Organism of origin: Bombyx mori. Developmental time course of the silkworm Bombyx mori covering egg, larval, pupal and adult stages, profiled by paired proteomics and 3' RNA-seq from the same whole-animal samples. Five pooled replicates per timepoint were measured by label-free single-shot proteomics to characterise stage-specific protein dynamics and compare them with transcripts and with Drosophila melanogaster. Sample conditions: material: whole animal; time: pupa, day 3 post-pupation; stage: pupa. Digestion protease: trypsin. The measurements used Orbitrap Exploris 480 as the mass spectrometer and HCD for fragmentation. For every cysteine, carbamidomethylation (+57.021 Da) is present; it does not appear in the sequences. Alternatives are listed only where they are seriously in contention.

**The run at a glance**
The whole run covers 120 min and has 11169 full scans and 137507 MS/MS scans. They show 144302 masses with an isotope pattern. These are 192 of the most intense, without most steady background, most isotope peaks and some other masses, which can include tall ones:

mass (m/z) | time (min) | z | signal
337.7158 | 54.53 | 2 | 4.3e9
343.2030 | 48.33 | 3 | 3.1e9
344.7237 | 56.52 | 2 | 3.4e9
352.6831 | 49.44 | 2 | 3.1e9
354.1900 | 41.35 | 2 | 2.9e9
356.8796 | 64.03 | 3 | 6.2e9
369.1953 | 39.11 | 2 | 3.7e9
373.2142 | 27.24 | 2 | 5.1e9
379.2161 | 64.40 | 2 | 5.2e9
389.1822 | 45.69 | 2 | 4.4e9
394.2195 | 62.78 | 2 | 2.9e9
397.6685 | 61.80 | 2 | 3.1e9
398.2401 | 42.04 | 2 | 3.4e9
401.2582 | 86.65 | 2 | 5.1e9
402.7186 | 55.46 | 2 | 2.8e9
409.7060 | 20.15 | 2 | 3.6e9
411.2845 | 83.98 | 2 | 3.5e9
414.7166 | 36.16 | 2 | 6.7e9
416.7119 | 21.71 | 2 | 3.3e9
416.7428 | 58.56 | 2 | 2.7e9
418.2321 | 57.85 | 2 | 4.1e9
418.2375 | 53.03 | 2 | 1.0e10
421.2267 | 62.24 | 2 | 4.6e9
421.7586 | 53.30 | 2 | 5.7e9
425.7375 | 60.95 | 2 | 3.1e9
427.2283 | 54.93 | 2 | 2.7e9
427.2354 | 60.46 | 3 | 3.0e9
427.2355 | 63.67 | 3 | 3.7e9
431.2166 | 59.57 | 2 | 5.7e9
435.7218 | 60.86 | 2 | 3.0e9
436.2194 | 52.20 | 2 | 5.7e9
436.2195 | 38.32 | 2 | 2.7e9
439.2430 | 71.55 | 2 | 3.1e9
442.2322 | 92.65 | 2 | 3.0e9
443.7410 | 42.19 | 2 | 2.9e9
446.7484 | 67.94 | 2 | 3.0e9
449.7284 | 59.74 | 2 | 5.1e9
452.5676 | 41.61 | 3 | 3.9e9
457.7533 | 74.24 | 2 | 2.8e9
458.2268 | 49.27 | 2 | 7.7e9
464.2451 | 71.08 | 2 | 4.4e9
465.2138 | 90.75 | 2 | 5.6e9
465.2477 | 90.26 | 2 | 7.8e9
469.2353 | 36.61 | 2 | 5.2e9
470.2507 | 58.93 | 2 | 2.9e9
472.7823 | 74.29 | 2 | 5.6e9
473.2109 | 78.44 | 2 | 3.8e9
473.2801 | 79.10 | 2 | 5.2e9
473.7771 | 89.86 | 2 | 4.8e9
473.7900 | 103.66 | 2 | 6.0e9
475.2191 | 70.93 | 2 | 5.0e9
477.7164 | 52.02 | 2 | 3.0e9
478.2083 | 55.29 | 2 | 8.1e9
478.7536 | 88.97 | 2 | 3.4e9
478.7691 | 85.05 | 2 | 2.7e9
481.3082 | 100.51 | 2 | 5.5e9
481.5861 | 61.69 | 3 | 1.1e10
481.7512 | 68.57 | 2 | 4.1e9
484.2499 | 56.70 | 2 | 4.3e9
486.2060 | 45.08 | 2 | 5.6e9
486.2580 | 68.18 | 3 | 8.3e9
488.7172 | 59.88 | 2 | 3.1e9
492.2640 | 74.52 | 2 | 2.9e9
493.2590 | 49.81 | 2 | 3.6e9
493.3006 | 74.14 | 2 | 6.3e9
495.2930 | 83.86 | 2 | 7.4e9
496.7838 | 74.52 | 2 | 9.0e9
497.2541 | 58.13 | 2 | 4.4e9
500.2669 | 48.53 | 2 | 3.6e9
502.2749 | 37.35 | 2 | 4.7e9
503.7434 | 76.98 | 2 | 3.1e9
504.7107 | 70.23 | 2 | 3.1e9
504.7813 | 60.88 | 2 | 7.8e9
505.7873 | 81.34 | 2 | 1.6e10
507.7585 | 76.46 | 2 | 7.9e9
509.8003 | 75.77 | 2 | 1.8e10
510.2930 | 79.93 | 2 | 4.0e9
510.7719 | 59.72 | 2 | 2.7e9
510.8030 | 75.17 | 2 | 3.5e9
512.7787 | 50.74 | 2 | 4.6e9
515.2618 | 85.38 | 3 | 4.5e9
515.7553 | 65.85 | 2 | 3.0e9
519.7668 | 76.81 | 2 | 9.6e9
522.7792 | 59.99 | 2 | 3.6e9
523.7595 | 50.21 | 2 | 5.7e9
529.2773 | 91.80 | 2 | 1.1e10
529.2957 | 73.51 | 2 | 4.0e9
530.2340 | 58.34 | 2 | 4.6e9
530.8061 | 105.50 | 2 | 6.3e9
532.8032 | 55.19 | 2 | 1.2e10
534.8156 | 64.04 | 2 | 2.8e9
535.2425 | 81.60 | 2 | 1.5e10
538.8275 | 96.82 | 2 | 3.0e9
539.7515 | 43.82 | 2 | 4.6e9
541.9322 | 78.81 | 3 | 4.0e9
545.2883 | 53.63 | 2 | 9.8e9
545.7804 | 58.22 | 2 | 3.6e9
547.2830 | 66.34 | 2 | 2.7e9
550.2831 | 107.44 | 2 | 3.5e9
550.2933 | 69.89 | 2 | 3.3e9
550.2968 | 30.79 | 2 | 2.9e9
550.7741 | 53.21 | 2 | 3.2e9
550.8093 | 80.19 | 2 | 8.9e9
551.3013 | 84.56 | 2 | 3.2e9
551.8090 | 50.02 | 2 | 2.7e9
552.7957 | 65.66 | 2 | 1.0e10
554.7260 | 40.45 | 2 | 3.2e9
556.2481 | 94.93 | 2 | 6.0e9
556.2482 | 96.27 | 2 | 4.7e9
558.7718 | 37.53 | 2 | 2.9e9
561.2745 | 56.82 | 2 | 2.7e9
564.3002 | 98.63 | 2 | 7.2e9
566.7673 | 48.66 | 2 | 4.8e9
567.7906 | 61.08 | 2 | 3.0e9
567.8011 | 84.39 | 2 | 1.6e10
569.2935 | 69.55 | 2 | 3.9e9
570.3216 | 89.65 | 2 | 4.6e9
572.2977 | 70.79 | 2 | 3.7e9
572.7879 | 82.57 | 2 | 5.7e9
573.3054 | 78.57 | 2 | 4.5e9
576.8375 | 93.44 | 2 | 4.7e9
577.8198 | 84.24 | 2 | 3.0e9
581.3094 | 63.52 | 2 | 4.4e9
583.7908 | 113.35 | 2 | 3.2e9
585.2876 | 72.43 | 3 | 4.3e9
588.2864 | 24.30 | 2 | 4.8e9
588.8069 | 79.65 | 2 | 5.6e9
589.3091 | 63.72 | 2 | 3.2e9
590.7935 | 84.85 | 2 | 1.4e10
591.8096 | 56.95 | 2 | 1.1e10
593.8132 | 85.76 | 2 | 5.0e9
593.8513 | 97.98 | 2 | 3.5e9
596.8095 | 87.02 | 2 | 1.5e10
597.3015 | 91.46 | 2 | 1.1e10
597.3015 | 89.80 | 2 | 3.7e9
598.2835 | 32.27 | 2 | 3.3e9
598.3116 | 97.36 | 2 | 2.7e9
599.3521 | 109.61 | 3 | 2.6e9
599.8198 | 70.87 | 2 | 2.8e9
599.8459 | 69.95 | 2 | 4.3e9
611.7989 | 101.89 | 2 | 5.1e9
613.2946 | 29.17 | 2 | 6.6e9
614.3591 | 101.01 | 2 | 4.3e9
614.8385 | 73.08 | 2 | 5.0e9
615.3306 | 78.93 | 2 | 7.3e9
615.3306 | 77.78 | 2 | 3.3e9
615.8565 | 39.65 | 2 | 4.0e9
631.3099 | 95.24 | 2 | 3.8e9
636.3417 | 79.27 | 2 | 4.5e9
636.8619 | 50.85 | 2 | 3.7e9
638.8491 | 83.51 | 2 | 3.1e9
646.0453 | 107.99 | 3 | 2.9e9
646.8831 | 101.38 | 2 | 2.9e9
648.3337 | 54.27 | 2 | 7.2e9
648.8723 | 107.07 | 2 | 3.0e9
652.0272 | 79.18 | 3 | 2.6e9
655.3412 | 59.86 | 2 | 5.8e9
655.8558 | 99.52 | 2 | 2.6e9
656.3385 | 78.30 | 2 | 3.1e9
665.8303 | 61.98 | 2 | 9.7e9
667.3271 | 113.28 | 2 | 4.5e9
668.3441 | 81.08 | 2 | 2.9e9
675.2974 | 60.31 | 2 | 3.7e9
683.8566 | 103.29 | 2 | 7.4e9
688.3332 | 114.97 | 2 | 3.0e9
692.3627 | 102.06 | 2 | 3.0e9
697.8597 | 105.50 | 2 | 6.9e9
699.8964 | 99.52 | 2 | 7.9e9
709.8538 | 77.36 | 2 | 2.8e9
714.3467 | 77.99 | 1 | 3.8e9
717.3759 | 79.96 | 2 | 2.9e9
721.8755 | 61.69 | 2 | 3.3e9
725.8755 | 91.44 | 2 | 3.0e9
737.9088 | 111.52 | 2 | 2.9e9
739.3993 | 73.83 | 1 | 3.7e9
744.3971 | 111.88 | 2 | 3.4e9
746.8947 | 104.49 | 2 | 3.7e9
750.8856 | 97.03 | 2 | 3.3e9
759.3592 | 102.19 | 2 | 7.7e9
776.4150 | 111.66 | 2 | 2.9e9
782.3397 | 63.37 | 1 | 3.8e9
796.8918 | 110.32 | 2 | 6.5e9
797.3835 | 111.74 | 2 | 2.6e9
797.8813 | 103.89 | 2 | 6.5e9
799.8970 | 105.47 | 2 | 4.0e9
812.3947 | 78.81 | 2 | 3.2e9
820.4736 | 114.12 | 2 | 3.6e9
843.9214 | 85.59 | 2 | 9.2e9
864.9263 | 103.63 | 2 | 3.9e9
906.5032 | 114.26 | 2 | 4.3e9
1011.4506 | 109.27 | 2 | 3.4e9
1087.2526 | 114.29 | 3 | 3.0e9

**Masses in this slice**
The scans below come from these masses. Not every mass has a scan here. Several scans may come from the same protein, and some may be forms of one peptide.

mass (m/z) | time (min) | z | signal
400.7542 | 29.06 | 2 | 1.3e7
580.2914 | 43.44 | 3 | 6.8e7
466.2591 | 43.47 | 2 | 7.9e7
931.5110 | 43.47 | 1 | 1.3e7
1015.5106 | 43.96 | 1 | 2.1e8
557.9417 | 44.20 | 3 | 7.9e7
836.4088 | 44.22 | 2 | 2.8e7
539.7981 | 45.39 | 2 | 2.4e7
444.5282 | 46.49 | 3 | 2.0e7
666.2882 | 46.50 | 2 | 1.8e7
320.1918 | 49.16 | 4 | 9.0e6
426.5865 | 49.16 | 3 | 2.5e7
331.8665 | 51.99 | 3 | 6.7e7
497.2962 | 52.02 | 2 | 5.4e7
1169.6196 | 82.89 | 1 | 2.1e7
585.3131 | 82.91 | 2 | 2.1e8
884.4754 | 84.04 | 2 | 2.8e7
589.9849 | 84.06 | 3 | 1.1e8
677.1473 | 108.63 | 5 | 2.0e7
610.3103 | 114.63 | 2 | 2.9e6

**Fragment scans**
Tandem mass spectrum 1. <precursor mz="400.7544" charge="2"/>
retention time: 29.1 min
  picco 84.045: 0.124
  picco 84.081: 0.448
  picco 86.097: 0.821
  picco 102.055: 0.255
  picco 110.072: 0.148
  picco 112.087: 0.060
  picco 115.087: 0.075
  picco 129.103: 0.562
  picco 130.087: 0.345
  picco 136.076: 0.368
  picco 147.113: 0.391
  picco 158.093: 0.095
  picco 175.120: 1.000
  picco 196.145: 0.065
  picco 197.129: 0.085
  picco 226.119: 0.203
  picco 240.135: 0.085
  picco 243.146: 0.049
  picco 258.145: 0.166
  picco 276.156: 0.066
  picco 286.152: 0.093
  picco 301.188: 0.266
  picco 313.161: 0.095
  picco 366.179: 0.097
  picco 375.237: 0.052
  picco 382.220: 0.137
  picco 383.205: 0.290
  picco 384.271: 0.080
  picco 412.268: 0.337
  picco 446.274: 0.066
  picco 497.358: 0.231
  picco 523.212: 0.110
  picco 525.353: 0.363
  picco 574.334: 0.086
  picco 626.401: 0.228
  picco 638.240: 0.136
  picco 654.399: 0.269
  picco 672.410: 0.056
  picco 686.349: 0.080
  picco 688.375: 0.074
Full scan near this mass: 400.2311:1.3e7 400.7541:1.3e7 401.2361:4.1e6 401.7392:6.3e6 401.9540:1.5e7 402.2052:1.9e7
Interpreted peaks: y1 +K (147.113), y2 +E (276.156), b4 (412.268), b5 +L (525.353), b6 +E (654.399), y1-H2O (129.103), y1-NH3 (130.087), y2-H2O (258.145), a4 (384.271), a5 (497.358), a6 (626.401), imm(E-H2O) (84.045), imm(K-NH3) (84.081), imm(L/I) (86.097), imm(E) (102.055), imm(R-NH3) (112.087)
Plausible peptides: {"RAALLEK": "tentative, 55%"}
Source protein: Spectrin alpha chain (A0A8R2C711), if the peptide is right

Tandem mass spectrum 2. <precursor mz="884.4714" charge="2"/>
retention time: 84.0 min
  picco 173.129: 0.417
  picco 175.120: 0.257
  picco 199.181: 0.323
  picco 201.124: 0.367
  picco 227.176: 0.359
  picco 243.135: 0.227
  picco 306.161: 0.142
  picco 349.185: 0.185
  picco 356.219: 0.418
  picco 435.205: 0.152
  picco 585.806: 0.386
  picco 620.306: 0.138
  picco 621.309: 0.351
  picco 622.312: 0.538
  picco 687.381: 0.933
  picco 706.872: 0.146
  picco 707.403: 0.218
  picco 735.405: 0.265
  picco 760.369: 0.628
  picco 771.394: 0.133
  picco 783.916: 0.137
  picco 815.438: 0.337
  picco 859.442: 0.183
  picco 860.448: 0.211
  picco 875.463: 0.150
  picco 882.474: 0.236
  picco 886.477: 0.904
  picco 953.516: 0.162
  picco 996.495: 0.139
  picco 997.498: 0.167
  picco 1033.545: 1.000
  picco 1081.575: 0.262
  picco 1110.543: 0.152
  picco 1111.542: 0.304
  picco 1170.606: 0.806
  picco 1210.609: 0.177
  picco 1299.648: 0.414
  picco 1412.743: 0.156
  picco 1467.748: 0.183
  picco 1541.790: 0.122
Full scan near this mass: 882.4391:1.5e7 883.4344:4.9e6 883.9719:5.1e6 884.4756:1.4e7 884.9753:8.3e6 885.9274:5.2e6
Interpreted peaks: y1 +R (175.120), y3 +SS (349.185), y6 +PQI (687.381), y7 +Q (815.438), y8 +A (886.477), y9 +F (1033.545), y10 +H (1170.606), y10^2 (585.806), y11 +E (1299.648), y12 +L (1412.743), y12^2 (706.872), y13 +E (1541.790), y13^2 (771.394), b2 +LL (227.176), b3 +E (356.219), b6 +LEH (735.405), b7 +F (882.474), b8 +A (953.516), b9 +Q (1081.575), a2 (199.181), parent-H2O^2 (875.463), IS-CO internal (173.129), IS internal (201.124), LE internal (243.135)
Plausible peptides: {"LLELEHFAQPQISSR": "firm, 99%"}
Source protein: Spectrin alpha chain (A0A8R2C711)

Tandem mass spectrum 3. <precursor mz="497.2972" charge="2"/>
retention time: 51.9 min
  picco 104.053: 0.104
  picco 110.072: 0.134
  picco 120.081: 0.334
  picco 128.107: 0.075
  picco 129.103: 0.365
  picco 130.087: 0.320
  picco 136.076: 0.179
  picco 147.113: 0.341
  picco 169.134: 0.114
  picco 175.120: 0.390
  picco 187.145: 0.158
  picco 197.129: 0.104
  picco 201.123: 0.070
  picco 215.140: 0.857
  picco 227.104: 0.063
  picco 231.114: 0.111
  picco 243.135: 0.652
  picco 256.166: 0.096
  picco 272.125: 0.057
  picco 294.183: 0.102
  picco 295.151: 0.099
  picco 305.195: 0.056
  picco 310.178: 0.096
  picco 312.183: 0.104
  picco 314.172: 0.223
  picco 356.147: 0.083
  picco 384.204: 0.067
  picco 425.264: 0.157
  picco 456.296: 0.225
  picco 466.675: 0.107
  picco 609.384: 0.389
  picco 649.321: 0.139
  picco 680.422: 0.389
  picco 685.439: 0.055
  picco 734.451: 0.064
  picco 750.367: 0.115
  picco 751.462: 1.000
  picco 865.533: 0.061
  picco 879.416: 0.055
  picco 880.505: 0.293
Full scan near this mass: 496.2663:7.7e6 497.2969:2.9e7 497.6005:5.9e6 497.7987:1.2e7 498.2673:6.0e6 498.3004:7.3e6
Interpreted peaks: y1 +R (175.120), y2 +H (312.183), y3 +L (425.264), y5 +LA (609.384), y5^2 (305.195), y6 +A (680.422), y7 +A (751.462), y8 +E (880.505), b2 +LE (243.135), b3 +A (314.172), y2-NH3 (295.151), a2 (215.140), AAL internal (256.166), EAA internal (272.125), imm(H) (110.072)
Plausible peptides: {"LEAALALHR": "firm, 99%"}
Source protein: Spectrin alpha chain (A0A8R2C711)

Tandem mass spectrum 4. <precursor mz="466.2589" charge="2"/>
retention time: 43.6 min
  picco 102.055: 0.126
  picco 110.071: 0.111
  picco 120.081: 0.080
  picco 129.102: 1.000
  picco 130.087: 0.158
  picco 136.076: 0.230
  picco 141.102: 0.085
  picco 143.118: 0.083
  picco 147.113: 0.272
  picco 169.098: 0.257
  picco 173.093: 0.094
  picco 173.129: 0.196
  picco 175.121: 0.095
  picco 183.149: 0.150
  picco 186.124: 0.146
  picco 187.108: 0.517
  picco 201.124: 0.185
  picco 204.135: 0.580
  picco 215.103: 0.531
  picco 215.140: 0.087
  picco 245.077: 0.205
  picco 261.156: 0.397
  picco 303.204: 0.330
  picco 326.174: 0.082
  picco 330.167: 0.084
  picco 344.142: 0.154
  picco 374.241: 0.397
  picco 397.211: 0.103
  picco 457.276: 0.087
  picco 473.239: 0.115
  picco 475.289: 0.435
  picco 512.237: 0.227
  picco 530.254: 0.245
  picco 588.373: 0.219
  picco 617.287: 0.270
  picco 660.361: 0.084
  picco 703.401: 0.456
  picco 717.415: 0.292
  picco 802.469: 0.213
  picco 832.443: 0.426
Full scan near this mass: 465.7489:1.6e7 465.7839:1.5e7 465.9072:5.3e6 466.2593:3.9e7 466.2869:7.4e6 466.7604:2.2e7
Interpreted peaks: y1 +K (147.113), y2 +G (204.135), y3 +V (303.204), y4 +A (374.241), y5 +T (475.289), y6 +I (588.373), y7 +E (717.415), y8 +D (832.443), b2 +VD (215.103), b3 +E (344.142), y1-H2O (129.102), y1-NH3 (130.087), y2-H2O (186.124), y5-H2O (457.276), a2 (187.108), TA internal (173.093), IT internal (215.140), DE internal (245.077), imm(E) (102.055)
Plausible peptides: {"VDEITAVGK": "firm, 99%"}
Source protein: Spectrin alpha chain (A0A8R2C711)

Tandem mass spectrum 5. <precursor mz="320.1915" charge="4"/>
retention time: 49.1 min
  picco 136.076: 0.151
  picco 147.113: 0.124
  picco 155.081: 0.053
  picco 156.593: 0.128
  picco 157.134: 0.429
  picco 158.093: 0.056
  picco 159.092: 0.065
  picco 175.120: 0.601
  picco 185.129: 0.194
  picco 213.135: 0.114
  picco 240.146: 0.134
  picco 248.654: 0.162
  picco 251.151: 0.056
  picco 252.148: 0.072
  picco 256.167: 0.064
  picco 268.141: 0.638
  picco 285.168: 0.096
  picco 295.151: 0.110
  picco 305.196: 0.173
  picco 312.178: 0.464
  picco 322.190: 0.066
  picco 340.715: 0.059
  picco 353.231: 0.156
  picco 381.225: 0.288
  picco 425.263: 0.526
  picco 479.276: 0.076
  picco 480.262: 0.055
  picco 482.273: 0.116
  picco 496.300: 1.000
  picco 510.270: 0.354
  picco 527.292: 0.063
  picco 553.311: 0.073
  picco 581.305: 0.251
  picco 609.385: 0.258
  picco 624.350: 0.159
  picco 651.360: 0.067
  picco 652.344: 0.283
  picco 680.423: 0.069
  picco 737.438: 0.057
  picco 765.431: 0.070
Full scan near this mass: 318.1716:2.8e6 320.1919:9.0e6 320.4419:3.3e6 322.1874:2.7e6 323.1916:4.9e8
Compared with scan 3, this peptide measures about 284.16 Da heavier. The peaks in common include scan 3's y1, y2, y3, y5, y5^2 and y6. Moved by the same mass: that scan's b2 to 527.292 (b4 here).
Interpreted peaks: y1 +R (175.120), y2 +H (312.178), y2^2 (156.593), y3 +L (425.263), y3^2 (213.135), y4 +A (496.300), y4^2 (248.654), y5 +L (609.385), y5^2 (305.196), y6 +A (680.423), y6^2 (340.715), b2 +QR (285.168), b4 +LE (527.292), y1-NH3 (158.093), y2-NH3 (295.151), y4-NH3 (479.276), b2-NH3 (268.141), b3-NH3 (381.225), b4-NH3 (510.270), b5-NH3 (581.305), b6-H2O (651.360), b6-NH3 (652.344), b7-NH3 (765.431), AL-CO internal (157.134), AL internal (185.129), LH internal (251.151), AAL internal (256.167), ALH internal (322.190)
Plausible peptides: {"QRLEAALALHR": "firm, 99%"}
Source protein: Spectrin alpha chain (A0A8R2C711)

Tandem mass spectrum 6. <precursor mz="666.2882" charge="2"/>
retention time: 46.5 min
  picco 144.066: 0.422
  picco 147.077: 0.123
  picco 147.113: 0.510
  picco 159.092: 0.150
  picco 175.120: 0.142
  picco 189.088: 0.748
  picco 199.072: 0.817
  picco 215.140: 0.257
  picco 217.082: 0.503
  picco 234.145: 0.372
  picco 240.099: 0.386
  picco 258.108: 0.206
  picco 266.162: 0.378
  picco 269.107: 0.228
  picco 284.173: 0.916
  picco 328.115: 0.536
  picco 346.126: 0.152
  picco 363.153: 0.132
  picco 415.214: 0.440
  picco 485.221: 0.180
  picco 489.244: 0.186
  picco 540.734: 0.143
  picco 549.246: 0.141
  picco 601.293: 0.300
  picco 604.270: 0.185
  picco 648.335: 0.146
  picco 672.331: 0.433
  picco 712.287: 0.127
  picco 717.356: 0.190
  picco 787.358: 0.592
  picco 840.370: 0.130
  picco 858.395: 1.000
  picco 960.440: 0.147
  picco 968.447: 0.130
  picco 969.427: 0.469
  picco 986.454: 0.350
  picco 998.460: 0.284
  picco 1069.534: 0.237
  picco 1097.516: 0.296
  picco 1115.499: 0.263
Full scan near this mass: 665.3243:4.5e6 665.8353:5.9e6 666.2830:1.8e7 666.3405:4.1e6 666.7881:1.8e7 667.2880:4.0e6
Interpreted peaks: y1 +K (147.113), y2 +H (284.173), y3 +M (415.214), y4 +W (601.293), y5 +A (672.331), y6 +D (787.358), y7 +A (858.395), y8 +Q (986.454), y9 +E (1115.499), b2 +DT (217.082), b3 +E (346.126), y2-H2O (266.162), y8-H2O (968.447), y8-NH3 (969.427), y8-NH3^2 (485.221), y9-H2O^2 (549.246), b2-H2O (199.072), b3-H2O (328.115), a2 (189.088), EQ-H2O internal (240.099), EQ internal (258.108), MH internal (269.107), imm(W) (159.092)
Plausible peptides: {"DTEQADAWMHK": "firm, 99%"}
Source protein: Spectrin alpha chain (A0A8R2C711)
Further peaks fit a co-eluting peptide: ELENELDGEQR [z=2] - y1 (175.120), y4 (489.244), y5 (604.270), y6 (717.356), y8 (960.440)

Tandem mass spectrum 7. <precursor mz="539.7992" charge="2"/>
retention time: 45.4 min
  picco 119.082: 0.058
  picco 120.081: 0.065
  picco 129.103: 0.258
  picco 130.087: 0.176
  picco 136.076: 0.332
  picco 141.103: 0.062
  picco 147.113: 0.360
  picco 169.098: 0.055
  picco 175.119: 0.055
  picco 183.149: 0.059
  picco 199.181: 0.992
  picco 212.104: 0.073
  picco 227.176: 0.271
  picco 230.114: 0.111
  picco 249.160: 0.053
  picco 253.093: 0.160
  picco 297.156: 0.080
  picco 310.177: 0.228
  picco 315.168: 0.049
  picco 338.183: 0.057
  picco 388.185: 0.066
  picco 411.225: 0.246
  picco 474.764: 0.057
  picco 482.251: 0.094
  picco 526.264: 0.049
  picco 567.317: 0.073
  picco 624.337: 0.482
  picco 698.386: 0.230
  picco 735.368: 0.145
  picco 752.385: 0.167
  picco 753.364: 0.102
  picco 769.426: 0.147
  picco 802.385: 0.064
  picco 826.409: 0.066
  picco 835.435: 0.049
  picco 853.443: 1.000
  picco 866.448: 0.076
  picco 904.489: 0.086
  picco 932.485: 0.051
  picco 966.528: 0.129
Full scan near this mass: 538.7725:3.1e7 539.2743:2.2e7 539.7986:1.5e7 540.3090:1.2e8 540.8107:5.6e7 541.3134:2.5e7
Interpreted peaks: y1 +K (147.113), y2 +Y (310.177), b6 (698.386), b7 +A (769.426), b8 +Y (932.485), y1-H2O (129.103), y1-NH3 (130.087), a8 (904.489), imm(Y) (136.076)
Plausible peptides: {"RALLEDAYK": "good, 90%"}
Source protein: Spectrin alpha chain (A0A8R2C711)
Further peaks fit a co-eluting peptide: IITQGGVTYK [z=2] - b2 (227.176), y3 (411.225), y5 (567.317), y6 (624.337), y8 (853.443), y9 (966.528)

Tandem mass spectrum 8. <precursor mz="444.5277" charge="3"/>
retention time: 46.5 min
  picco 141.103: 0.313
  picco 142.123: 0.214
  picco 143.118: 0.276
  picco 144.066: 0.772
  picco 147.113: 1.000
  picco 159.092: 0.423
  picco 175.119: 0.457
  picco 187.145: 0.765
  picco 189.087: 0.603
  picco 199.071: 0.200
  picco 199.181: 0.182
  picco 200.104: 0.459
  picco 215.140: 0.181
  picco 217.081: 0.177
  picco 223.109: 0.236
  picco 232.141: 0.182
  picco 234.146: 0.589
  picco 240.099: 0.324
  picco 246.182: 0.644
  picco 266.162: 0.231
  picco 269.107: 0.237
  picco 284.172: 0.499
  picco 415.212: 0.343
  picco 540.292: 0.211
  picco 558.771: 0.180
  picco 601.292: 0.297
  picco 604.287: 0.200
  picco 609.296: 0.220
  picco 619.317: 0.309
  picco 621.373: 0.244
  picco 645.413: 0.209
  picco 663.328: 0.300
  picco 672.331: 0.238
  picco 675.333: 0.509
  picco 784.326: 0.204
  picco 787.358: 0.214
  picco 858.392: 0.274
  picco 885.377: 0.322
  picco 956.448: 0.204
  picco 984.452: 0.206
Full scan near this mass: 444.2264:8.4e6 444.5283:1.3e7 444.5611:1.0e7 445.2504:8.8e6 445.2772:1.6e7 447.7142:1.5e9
Same neutral mass as scan 6, in a different charge state and at about the same time. The peaks in common include scan 6's b2, y1, y2, y3, y4, y5, y6 and y7.
Interpreted peaks: y1 +K (147.113), y2 +H (284.172), y3 +M (415.212), y4 +W (601.292), y5 +A (672.331), y6 +D (787.358), y7 +A (858.392), b2 +DT (217.081), y2-H2O (266.162), b2-H2O (199.071), a2 (189.087), imm(W) (159.092)
Plausible peptides: {"DTEQADAWMHK": "firm, 99%"}
Source protein: Spectrin alpha chain (A0A8R2C711)

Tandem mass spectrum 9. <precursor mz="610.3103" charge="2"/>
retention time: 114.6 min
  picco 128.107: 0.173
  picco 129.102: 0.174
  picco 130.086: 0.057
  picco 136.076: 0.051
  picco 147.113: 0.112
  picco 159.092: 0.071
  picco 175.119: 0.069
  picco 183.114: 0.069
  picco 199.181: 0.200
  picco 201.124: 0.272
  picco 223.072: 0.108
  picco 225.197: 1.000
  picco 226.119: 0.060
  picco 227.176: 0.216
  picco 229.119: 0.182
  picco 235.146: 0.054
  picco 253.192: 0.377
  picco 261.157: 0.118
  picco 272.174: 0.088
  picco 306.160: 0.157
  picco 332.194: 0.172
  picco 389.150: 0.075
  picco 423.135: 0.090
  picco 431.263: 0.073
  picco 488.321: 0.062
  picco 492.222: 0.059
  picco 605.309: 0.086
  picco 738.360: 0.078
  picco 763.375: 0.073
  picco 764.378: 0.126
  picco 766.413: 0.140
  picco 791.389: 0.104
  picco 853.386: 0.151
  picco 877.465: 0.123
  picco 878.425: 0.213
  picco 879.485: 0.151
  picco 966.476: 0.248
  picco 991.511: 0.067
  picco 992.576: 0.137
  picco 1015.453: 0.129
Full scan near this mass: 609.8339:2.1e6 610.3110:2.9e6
Interpreted peaks: y1 +R (175.119), y2 +M (306.160), y4 +AD (492.222), y5 +L (605.309), y6 +W (791.389), y7 +S (878.425), y8 +L (991.511), b2 +DL (229.119), a2 (201.124), imm(W) (159.092)
Plausible peptides: {"DLLSWLADMR": "firm, 99%"}
Source protein: Spectrin alpha chain (A0A8R2C711)

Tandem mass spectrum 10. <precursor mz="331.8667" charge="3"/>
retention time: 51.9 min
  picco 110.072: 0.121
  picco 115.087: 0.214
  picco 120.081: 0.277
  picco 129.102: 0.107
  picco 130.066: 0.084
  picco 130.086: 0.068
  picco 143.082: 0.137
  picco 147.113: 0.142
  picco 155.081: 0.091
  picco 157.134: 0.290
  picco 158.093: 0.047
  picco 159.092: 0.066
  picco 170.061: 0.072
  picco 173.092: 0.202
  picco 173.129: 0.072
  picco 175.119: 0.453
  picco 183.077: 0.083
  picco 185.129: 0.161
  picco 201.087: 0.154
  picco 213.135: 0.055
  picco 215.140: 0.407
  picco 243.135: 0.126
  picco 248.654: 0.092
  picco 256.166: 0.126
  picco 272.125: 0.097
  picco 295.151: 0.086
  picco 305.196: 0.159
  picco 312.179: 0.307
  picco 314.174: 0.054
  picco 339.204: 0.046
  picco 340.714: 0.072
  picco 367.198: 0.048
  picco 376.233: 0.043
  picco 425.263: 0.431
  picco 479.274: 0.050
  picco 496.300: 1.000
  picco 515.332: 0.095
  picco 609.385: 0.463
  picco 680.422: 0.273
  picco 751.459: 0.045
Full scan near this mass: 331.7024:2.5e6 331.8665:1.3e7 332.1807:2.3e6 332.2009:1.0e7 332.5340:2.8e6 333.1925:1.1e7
The same neutral mass as scan 3, at another charge and at about the same time. Recurring here: that scan's b3, y1, y2, y3, y5, y5^2, y6 and y7.
Interpreted peaks: y1 +R (175.119), y2 +H (312.179), y3 +L (425.263), y3^2 (213.135), y4 +A (496.300), y4^2 (248.654), y5 +L (609.385), y5^2 (305.196), y6 +A (680.422), y6^2 (340.714), y7 +A (751.459), y7^2 (376.233), b2 +LE (243.135), b3 +A (314.174), y1-NH3 (158.093), y2-NH3 (295.151), y4-NH3 (479.274), b4-H2O (367.198), a2 (215.140), AA-CO internal (115.087), AA internal (143.082), AL-CO internal (157.134), EA-CO internal (173.092), EA-H2O internal (183.077), AL internal (185.129), EA internal (201.087), AAL internal (256.166), EAA internal (272.125), imm(H) (110.072)
Plausible peptides: {"LEAALALHR": "firm, 99%"}
Source protein: Spectrin alpha chain (A0A8R2C711)

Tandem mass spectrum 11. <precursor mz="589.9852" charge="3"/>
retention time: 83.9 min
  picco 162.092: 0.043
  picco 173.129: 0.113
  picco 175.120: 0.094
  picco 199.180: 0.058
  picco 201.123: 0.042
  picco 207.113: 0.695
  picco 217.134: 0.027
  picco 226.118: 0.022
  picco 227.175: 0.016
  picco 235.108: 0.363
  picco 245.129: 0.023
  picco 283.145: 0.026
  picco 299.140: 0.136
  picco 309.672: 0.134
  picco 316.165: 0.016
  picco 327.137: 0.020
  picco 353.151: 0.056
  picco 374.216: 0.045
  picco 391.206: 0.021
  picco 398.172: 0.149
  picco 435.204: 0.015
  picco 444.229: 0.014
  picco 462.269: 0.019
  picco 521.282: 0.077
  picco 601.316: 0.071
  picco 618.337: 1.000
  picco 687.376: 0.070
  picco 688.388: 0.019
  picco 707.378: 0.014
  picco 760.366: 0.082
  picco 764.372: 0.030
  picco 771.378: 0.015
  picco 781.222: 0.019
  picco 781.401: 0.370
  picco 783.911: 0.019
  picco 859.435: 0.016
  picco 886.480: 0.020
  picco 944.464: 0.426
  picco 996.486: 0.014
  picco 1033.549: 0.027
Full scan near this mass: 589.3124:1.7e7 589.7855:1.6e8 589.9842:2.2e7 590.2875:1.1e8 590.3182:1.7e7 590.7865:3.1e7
The same neutral mass as scan 2, at another charge and at about the same time. Shared peaks include scan 2's b2, y1, y6, y8, y9 and y13^2.
Interpreted peaks: y1 +R (175.120), y4 +ISS (462.269), y6 +PQ (687.376), y8 +AQ (886.480), y9 +F (1033.549), y13^2 (771.378), b2 +LL (227.175), y2-NH3 (245.129), a2 (199.180)
Plausible peptides: {"LLELEHFAQPQISSR": "good, 90%"}
Source protein: Spectrin alpha chain (A0A8R2C711)

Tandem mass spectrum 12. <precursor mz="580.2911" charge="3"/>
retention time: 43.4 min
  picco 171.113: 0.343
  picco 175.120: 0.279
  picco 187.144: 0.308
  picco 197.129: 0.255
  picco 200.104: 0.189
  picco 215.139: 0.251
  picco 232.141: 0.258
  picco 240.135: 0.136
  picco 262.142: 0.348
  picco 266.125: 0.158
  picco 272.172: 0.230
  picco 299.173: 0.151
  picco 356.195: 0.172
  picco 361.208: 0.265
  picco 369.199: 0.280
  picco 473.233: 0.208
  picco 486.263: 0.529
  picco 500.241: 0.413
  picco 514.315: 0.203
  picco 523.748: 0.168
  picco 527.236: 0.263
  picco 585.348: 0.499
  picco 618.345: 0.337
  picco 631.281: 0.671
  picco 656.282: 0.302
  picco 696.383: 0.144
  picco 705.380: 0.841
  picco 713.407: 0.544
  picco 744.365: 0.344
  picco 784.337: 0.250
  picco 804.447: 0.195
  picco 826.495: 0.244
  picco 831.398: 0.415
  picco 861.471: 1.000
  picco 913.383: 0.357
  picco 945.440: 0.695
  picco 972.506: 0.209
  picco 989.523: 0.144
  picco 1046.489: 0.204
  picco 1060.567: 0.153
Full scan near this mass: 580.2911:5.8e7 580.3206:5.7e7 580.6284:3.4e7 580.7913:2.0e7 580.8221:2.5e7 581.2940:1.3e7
Interpreted peaks: y1 +R (175.120), y2 +P (272.172), y4 +NK (514.315), y5 +A (585.348), y6 +Q (713.407), y7 +L (826.495), b2 +HQ (266.125), b4 +NF (527.236), b5 +E (656.282), b6 +Q (784.337), b7 +E (913.383), y6-NH3 (696.383)
Plausible peptides: {"HQNFEQELQANKPR": "firm, 99%"}
Source protein: Spectrin alpha chain (A0A8R2C711)
Further peaks fit a co-eluting peptide: VAQGVSGSIVDK [z=2] - b2 (171.113), y2 (262.142), b3 (299.173), b4 (356.195), y3 (361.208), y6 (618.345), y7 (705.380), y8 (804.447), y9 (861.471), y10 (989.523), y11 (1060.567)

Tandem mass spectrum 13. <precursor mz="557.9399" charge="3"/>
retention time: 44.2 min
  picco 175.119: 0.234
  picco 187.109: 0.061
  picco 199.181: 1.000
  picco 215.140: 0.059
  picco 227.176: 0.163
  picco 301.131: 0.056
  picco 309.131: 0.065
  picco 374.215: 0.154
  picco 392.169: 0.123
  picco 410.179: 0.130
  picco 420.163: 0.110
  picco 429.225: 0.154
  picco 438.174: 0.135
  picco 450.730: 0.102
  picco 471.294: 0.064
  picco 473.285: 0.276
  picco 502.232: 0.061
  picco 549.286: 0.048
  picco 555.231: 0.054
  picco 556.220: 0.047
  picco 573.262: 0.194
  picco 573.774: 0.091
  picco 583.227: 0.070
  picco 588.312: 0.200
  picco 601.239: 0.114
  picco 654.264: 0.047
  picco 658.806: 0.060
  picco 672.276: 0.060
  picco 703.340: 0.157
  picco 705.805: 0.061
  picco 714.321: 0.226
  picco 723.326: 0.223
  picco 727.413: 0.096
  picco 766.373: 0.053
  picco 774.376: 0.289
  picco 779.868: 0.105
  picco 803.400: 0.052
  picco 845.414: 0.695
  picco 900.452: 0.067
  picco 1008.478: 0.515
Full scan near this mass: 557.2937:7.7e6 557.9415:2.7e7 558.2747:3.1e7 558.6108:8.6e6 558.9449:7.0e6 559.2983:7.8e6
Interpreted peaks: y1 +R (175.119), y3 +AQ (374.215), y4 +V (473.285), y5 +D (588.312), y6 +D (703.340), y7 +A (774.376), y8 +A (845.414), y9 +Y (1008.478), y12^2 +GNH (658.806), y13^2 +E (723.326), y14^2 +I (779.868), b2 +LI (227.176), y13-H2O^2 (714.321), a2 (199.181), HY internal (301.131), GNH internal (309.131), EGNH internal (438.174)
Plausible peptides: {"LIEGNHYAADDVAQR": "firm, 99%"}
Source protein: Spectrin alpha chain (A0A8R2C711)

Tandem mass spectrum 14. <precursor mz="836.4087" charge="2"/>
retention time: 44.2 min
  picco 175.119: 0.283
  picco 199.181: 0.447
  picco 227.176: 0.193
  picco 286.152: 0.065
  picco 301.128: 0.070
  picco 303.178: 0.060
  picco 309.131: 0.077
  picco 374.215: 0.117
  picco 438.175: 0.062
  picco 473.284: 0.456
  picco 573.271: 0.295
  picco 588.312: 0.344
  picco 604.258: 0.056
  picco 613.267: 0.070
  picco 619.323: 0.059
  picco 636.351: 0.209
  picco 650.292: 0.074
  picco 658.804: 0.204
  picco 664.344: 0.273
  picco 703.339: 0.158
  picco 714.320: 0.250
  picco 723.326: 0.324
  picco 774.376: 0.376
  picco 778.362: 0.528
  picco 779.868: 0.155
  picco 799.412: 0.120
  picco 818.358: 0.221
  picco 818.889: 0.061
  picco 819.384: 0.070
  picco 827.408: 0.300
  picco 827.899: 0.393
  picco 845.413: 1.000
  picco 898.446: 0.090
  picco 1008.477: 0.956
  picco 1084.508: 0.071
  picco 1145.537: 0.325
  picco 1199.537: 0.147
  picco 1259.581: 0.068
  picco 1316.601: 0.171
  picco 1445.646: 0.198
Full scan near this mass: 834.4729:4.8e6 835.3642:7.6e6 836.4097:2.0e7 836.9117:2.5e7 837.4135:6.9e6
Same neutral mass as scan 13, in a different charge state and at about the same time. Shared peaks include scan 13's y5, y6, y7, y8, y9, y12^2, y13^2 and y14^2.
Interpreted peaks: y1 +R (175.119), y2 +Q (303.178), y3 +A (374.215), y4 +V (473.284), y5 +D (588.312), y6 +D (703.339), y7 +A (774.376), y8 +A (845.413), y9 +Y (1008.477), y10 +H (1145.537), y10^2 (573.271), y11 +N (1259.581), y12 +G (1316.601), y12^2 (658.804), y13 +E (1445.646), y13^2 (723.326), y14^2 +I (779.868), b2 +LI (227.176), b6 (664.344), b7 +Y (827.408), b8 +A (898.446), b10 +AD (1084.508), b11 +D (1199.537), y2-NH3 (286.152), y12-NH3^2 (650.292), y13-H2O^2 (714.320), a2 (199.181), a6 (636.351), a7 (799.412), parent-NH3^2 (827.899), HY internal (301.128), GNH internal (309.131), EGNH internal (438.175)
Plausible peptides: {"LIEGNHYAADDVAQR": "firm, 99%"}
Source protein: Spectrin alpha chain (A0A8R2C711)

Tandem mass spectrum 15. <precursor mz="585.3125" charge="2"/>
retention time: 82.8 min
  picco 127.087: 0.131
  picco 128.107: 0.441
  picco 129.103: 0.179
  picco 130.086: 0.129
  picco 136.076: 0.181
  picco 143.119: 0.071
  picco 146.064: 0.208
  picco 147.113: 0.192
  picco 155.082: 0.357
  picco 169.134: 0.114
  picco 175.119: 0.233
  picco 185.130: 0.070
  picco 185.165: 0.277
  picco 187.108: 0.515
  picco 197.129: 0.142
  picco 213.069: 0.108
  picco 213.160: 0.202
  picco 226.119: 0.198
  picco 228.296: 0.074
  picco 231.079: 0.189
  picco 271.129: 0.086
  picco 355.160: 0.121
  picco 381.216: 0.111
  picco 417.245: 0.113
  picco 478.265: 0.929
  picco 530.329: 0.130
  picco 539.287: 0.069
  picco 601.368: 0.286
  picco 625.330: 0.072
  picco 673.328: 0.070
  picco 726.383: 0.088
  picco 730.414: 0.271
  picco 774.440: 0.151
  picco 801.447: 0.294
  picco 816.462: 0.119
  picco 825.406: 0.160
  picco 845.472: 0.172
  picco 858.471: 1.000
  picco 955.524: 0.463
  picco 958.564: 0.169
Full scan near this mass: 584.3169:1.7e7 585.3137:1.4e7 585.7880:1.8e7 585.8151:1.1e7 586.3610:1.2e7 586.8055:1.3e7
Interpreted peaks: y1 +R (175.119), y3 +LE (417.245), y4 +L (530.329), y5 +A (601.368), y6 +E (730.414), y7 +A (801.447), y8 +G (858.471), y9 +P (955.524), y9^2 (478.265), a2 (187.108), PG-CO internal (127.087), PG internal (155.082), VP-CO internal (169.134), AL internal (185.130), VP internal (197.129), PGA internal (226.119), PGAE internal (355.160), PGAEAL internal (539.287)
Plausible peptides: {"DVPGAEALLER": "firm, 99%"}
Source protein: Spectrin alpha chain (A0A8R2C711)

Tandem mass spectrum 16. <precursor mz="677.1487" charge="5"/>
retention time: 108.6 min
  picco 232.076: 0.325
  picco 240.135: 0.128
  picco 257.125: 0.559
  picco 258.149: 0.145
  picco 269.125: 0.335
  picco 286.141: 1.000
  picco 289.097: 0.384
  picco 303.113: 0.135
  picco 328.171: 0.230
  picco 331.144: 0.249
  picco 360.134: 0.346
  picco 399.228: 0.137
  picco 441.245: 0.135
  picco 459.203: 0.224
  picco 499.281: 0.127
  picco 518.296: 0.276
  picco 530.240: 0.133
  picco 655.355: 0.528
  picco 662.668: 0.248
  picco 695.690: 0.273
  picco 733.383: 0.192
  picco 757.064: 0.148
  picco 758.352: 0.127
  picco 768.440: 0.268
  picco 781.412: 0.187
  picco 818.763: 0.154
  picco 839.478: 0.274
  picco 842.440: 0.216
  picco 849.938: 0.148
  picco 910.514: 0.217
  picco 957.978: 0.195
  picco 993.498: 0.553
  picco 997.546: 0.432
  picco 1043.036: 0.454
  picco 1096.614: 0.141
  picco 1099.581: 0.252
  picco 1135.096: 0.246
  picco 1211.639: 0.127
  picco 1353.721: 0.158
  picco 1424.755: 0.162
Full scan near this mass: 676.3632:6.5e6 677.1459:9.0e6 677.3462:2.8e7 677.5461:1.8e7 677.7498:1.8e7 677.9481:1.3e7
Interpreted peaks: y4 (518.296), y5 +H (655.355), y6 +L (768.440), y7 +A (839.478), y8 +A (910.514), y9 +S (997.546), y9^2 (499.281), y10 +V (1096.614), y11 +D (1211.639), y13 +AA (1353.721), y14 +A (1424.755), y15^2 +H (781.412), y16^2 +H (849.938), y18^2 +SE (957.978), y19^2 +A (993.498), y19^3 (662.668), y20^2 +V (1043.036), y20^3 (695.690), y21^2 +L (1099.581), y21^3 (733.383), y22^2 +A (1135.096), y22^3 (757.064), y24^3 +GQ (818.763), y25^3 +A (842.440), b3 +ADV (286.141), b4 +I (399.228), b8 (758.352), a3 (258.149), AC internal (232.076), AGQ internal (257.125), GAC internal (289.097), ACA internal (303.113), CAV internal (331.144), GACA internal (360.134)
Plausible peptides: {"ADVIGACAVAGQALVASEHHAAADVSAALHTLER": "firm, 99%"}
Source protein: Spectrin alpha chain (A0A8R2C711)

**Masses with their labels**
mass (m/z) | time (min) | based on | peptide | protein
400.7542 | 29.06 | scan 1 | RAALLEK (uncertain) | Spectrin alpha chain (A0A8R2C711), if the peptide is right
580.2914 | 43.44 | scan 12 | HQNFEQELQANKPR | Spectrin alpha chain (A0A8R2C711)
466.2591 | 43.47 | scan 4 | VDEITAVGK | Spectrin alpha chain (A0A8R2C711)
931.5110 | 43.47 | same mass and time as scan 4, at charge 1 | VDEITAVGK | Spectrin alpha chain (A0A8R2C711)
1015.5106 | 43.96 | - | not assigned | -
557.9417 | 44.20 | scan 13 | LIEGNHYAADDVAQR | Spectrin alpha chain (A0A8R2C711)
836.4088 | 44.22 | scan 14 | LIEGNHYAADDVAQR | Spectrin alpha chain (A0A8R2C711)
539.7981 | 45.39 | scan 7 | RALLEDAYK | Spectrin alpha chain (A0A8R2C711)
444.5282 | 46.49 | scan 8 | DTEQADAWMHK | Spectrin alpha chain (A0A8R2C711)
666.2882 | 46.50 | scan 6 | DTEQADAWMHK | Spectrin alpha chain (A0A8R2C711)
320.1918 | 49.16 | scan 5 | QRLEAALALHR | Spectrin alpha chain (A0A8R2C711)
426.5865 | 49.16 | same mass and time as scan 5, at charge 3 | QRLEAALALHR | Spectrin alpha chain (A0A8R2C711)
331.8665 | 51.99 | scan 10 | LEAALALHR | Spectrin alpha chain (A0A8R2C711)
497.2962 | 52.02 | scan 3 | LEAALALHR | Spectrin alpha chain (A0A8R2C711)
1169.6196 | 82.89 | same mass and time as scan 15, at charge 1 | DVPGAEALLER | Spectrin alpha chain (A0A8R2C711)
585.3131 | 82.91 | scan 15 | DVPGAEALLER | Spectrin alpha chain (A0A8R2C711)
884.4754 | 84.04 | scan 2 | LLELEHFAQPQISSR | Spectrin alpha chain (A0A8R2C711)
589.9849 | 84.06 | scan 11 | LLELEHFAQPQISSR | Spectrin alpha chain (A0A8R2C711)
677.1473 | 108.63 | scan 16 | ADVIGACAVAGQALVASEHHAAADVSAALHTLER | Spectrin alpha chain (A0A8R2C711)
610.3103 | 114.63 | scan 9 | DLLSWLADMR | Spectrin alpha chain (A0A8R2C711)

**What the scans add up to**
- Scans 2, 3, 4, 5, 6, 7, 8, 9, 10, 11, 12, 13, 14, 15 and 16: 11 peptides of Spectrin alpha chain (A0A8R2C711). These scans cover residues 359-369, 376-385, 396-406, 418-451, 479-489, 537-551, 570-578, 618-640 and 642-656 of its 2444 residues. Scan 1 may belong here too.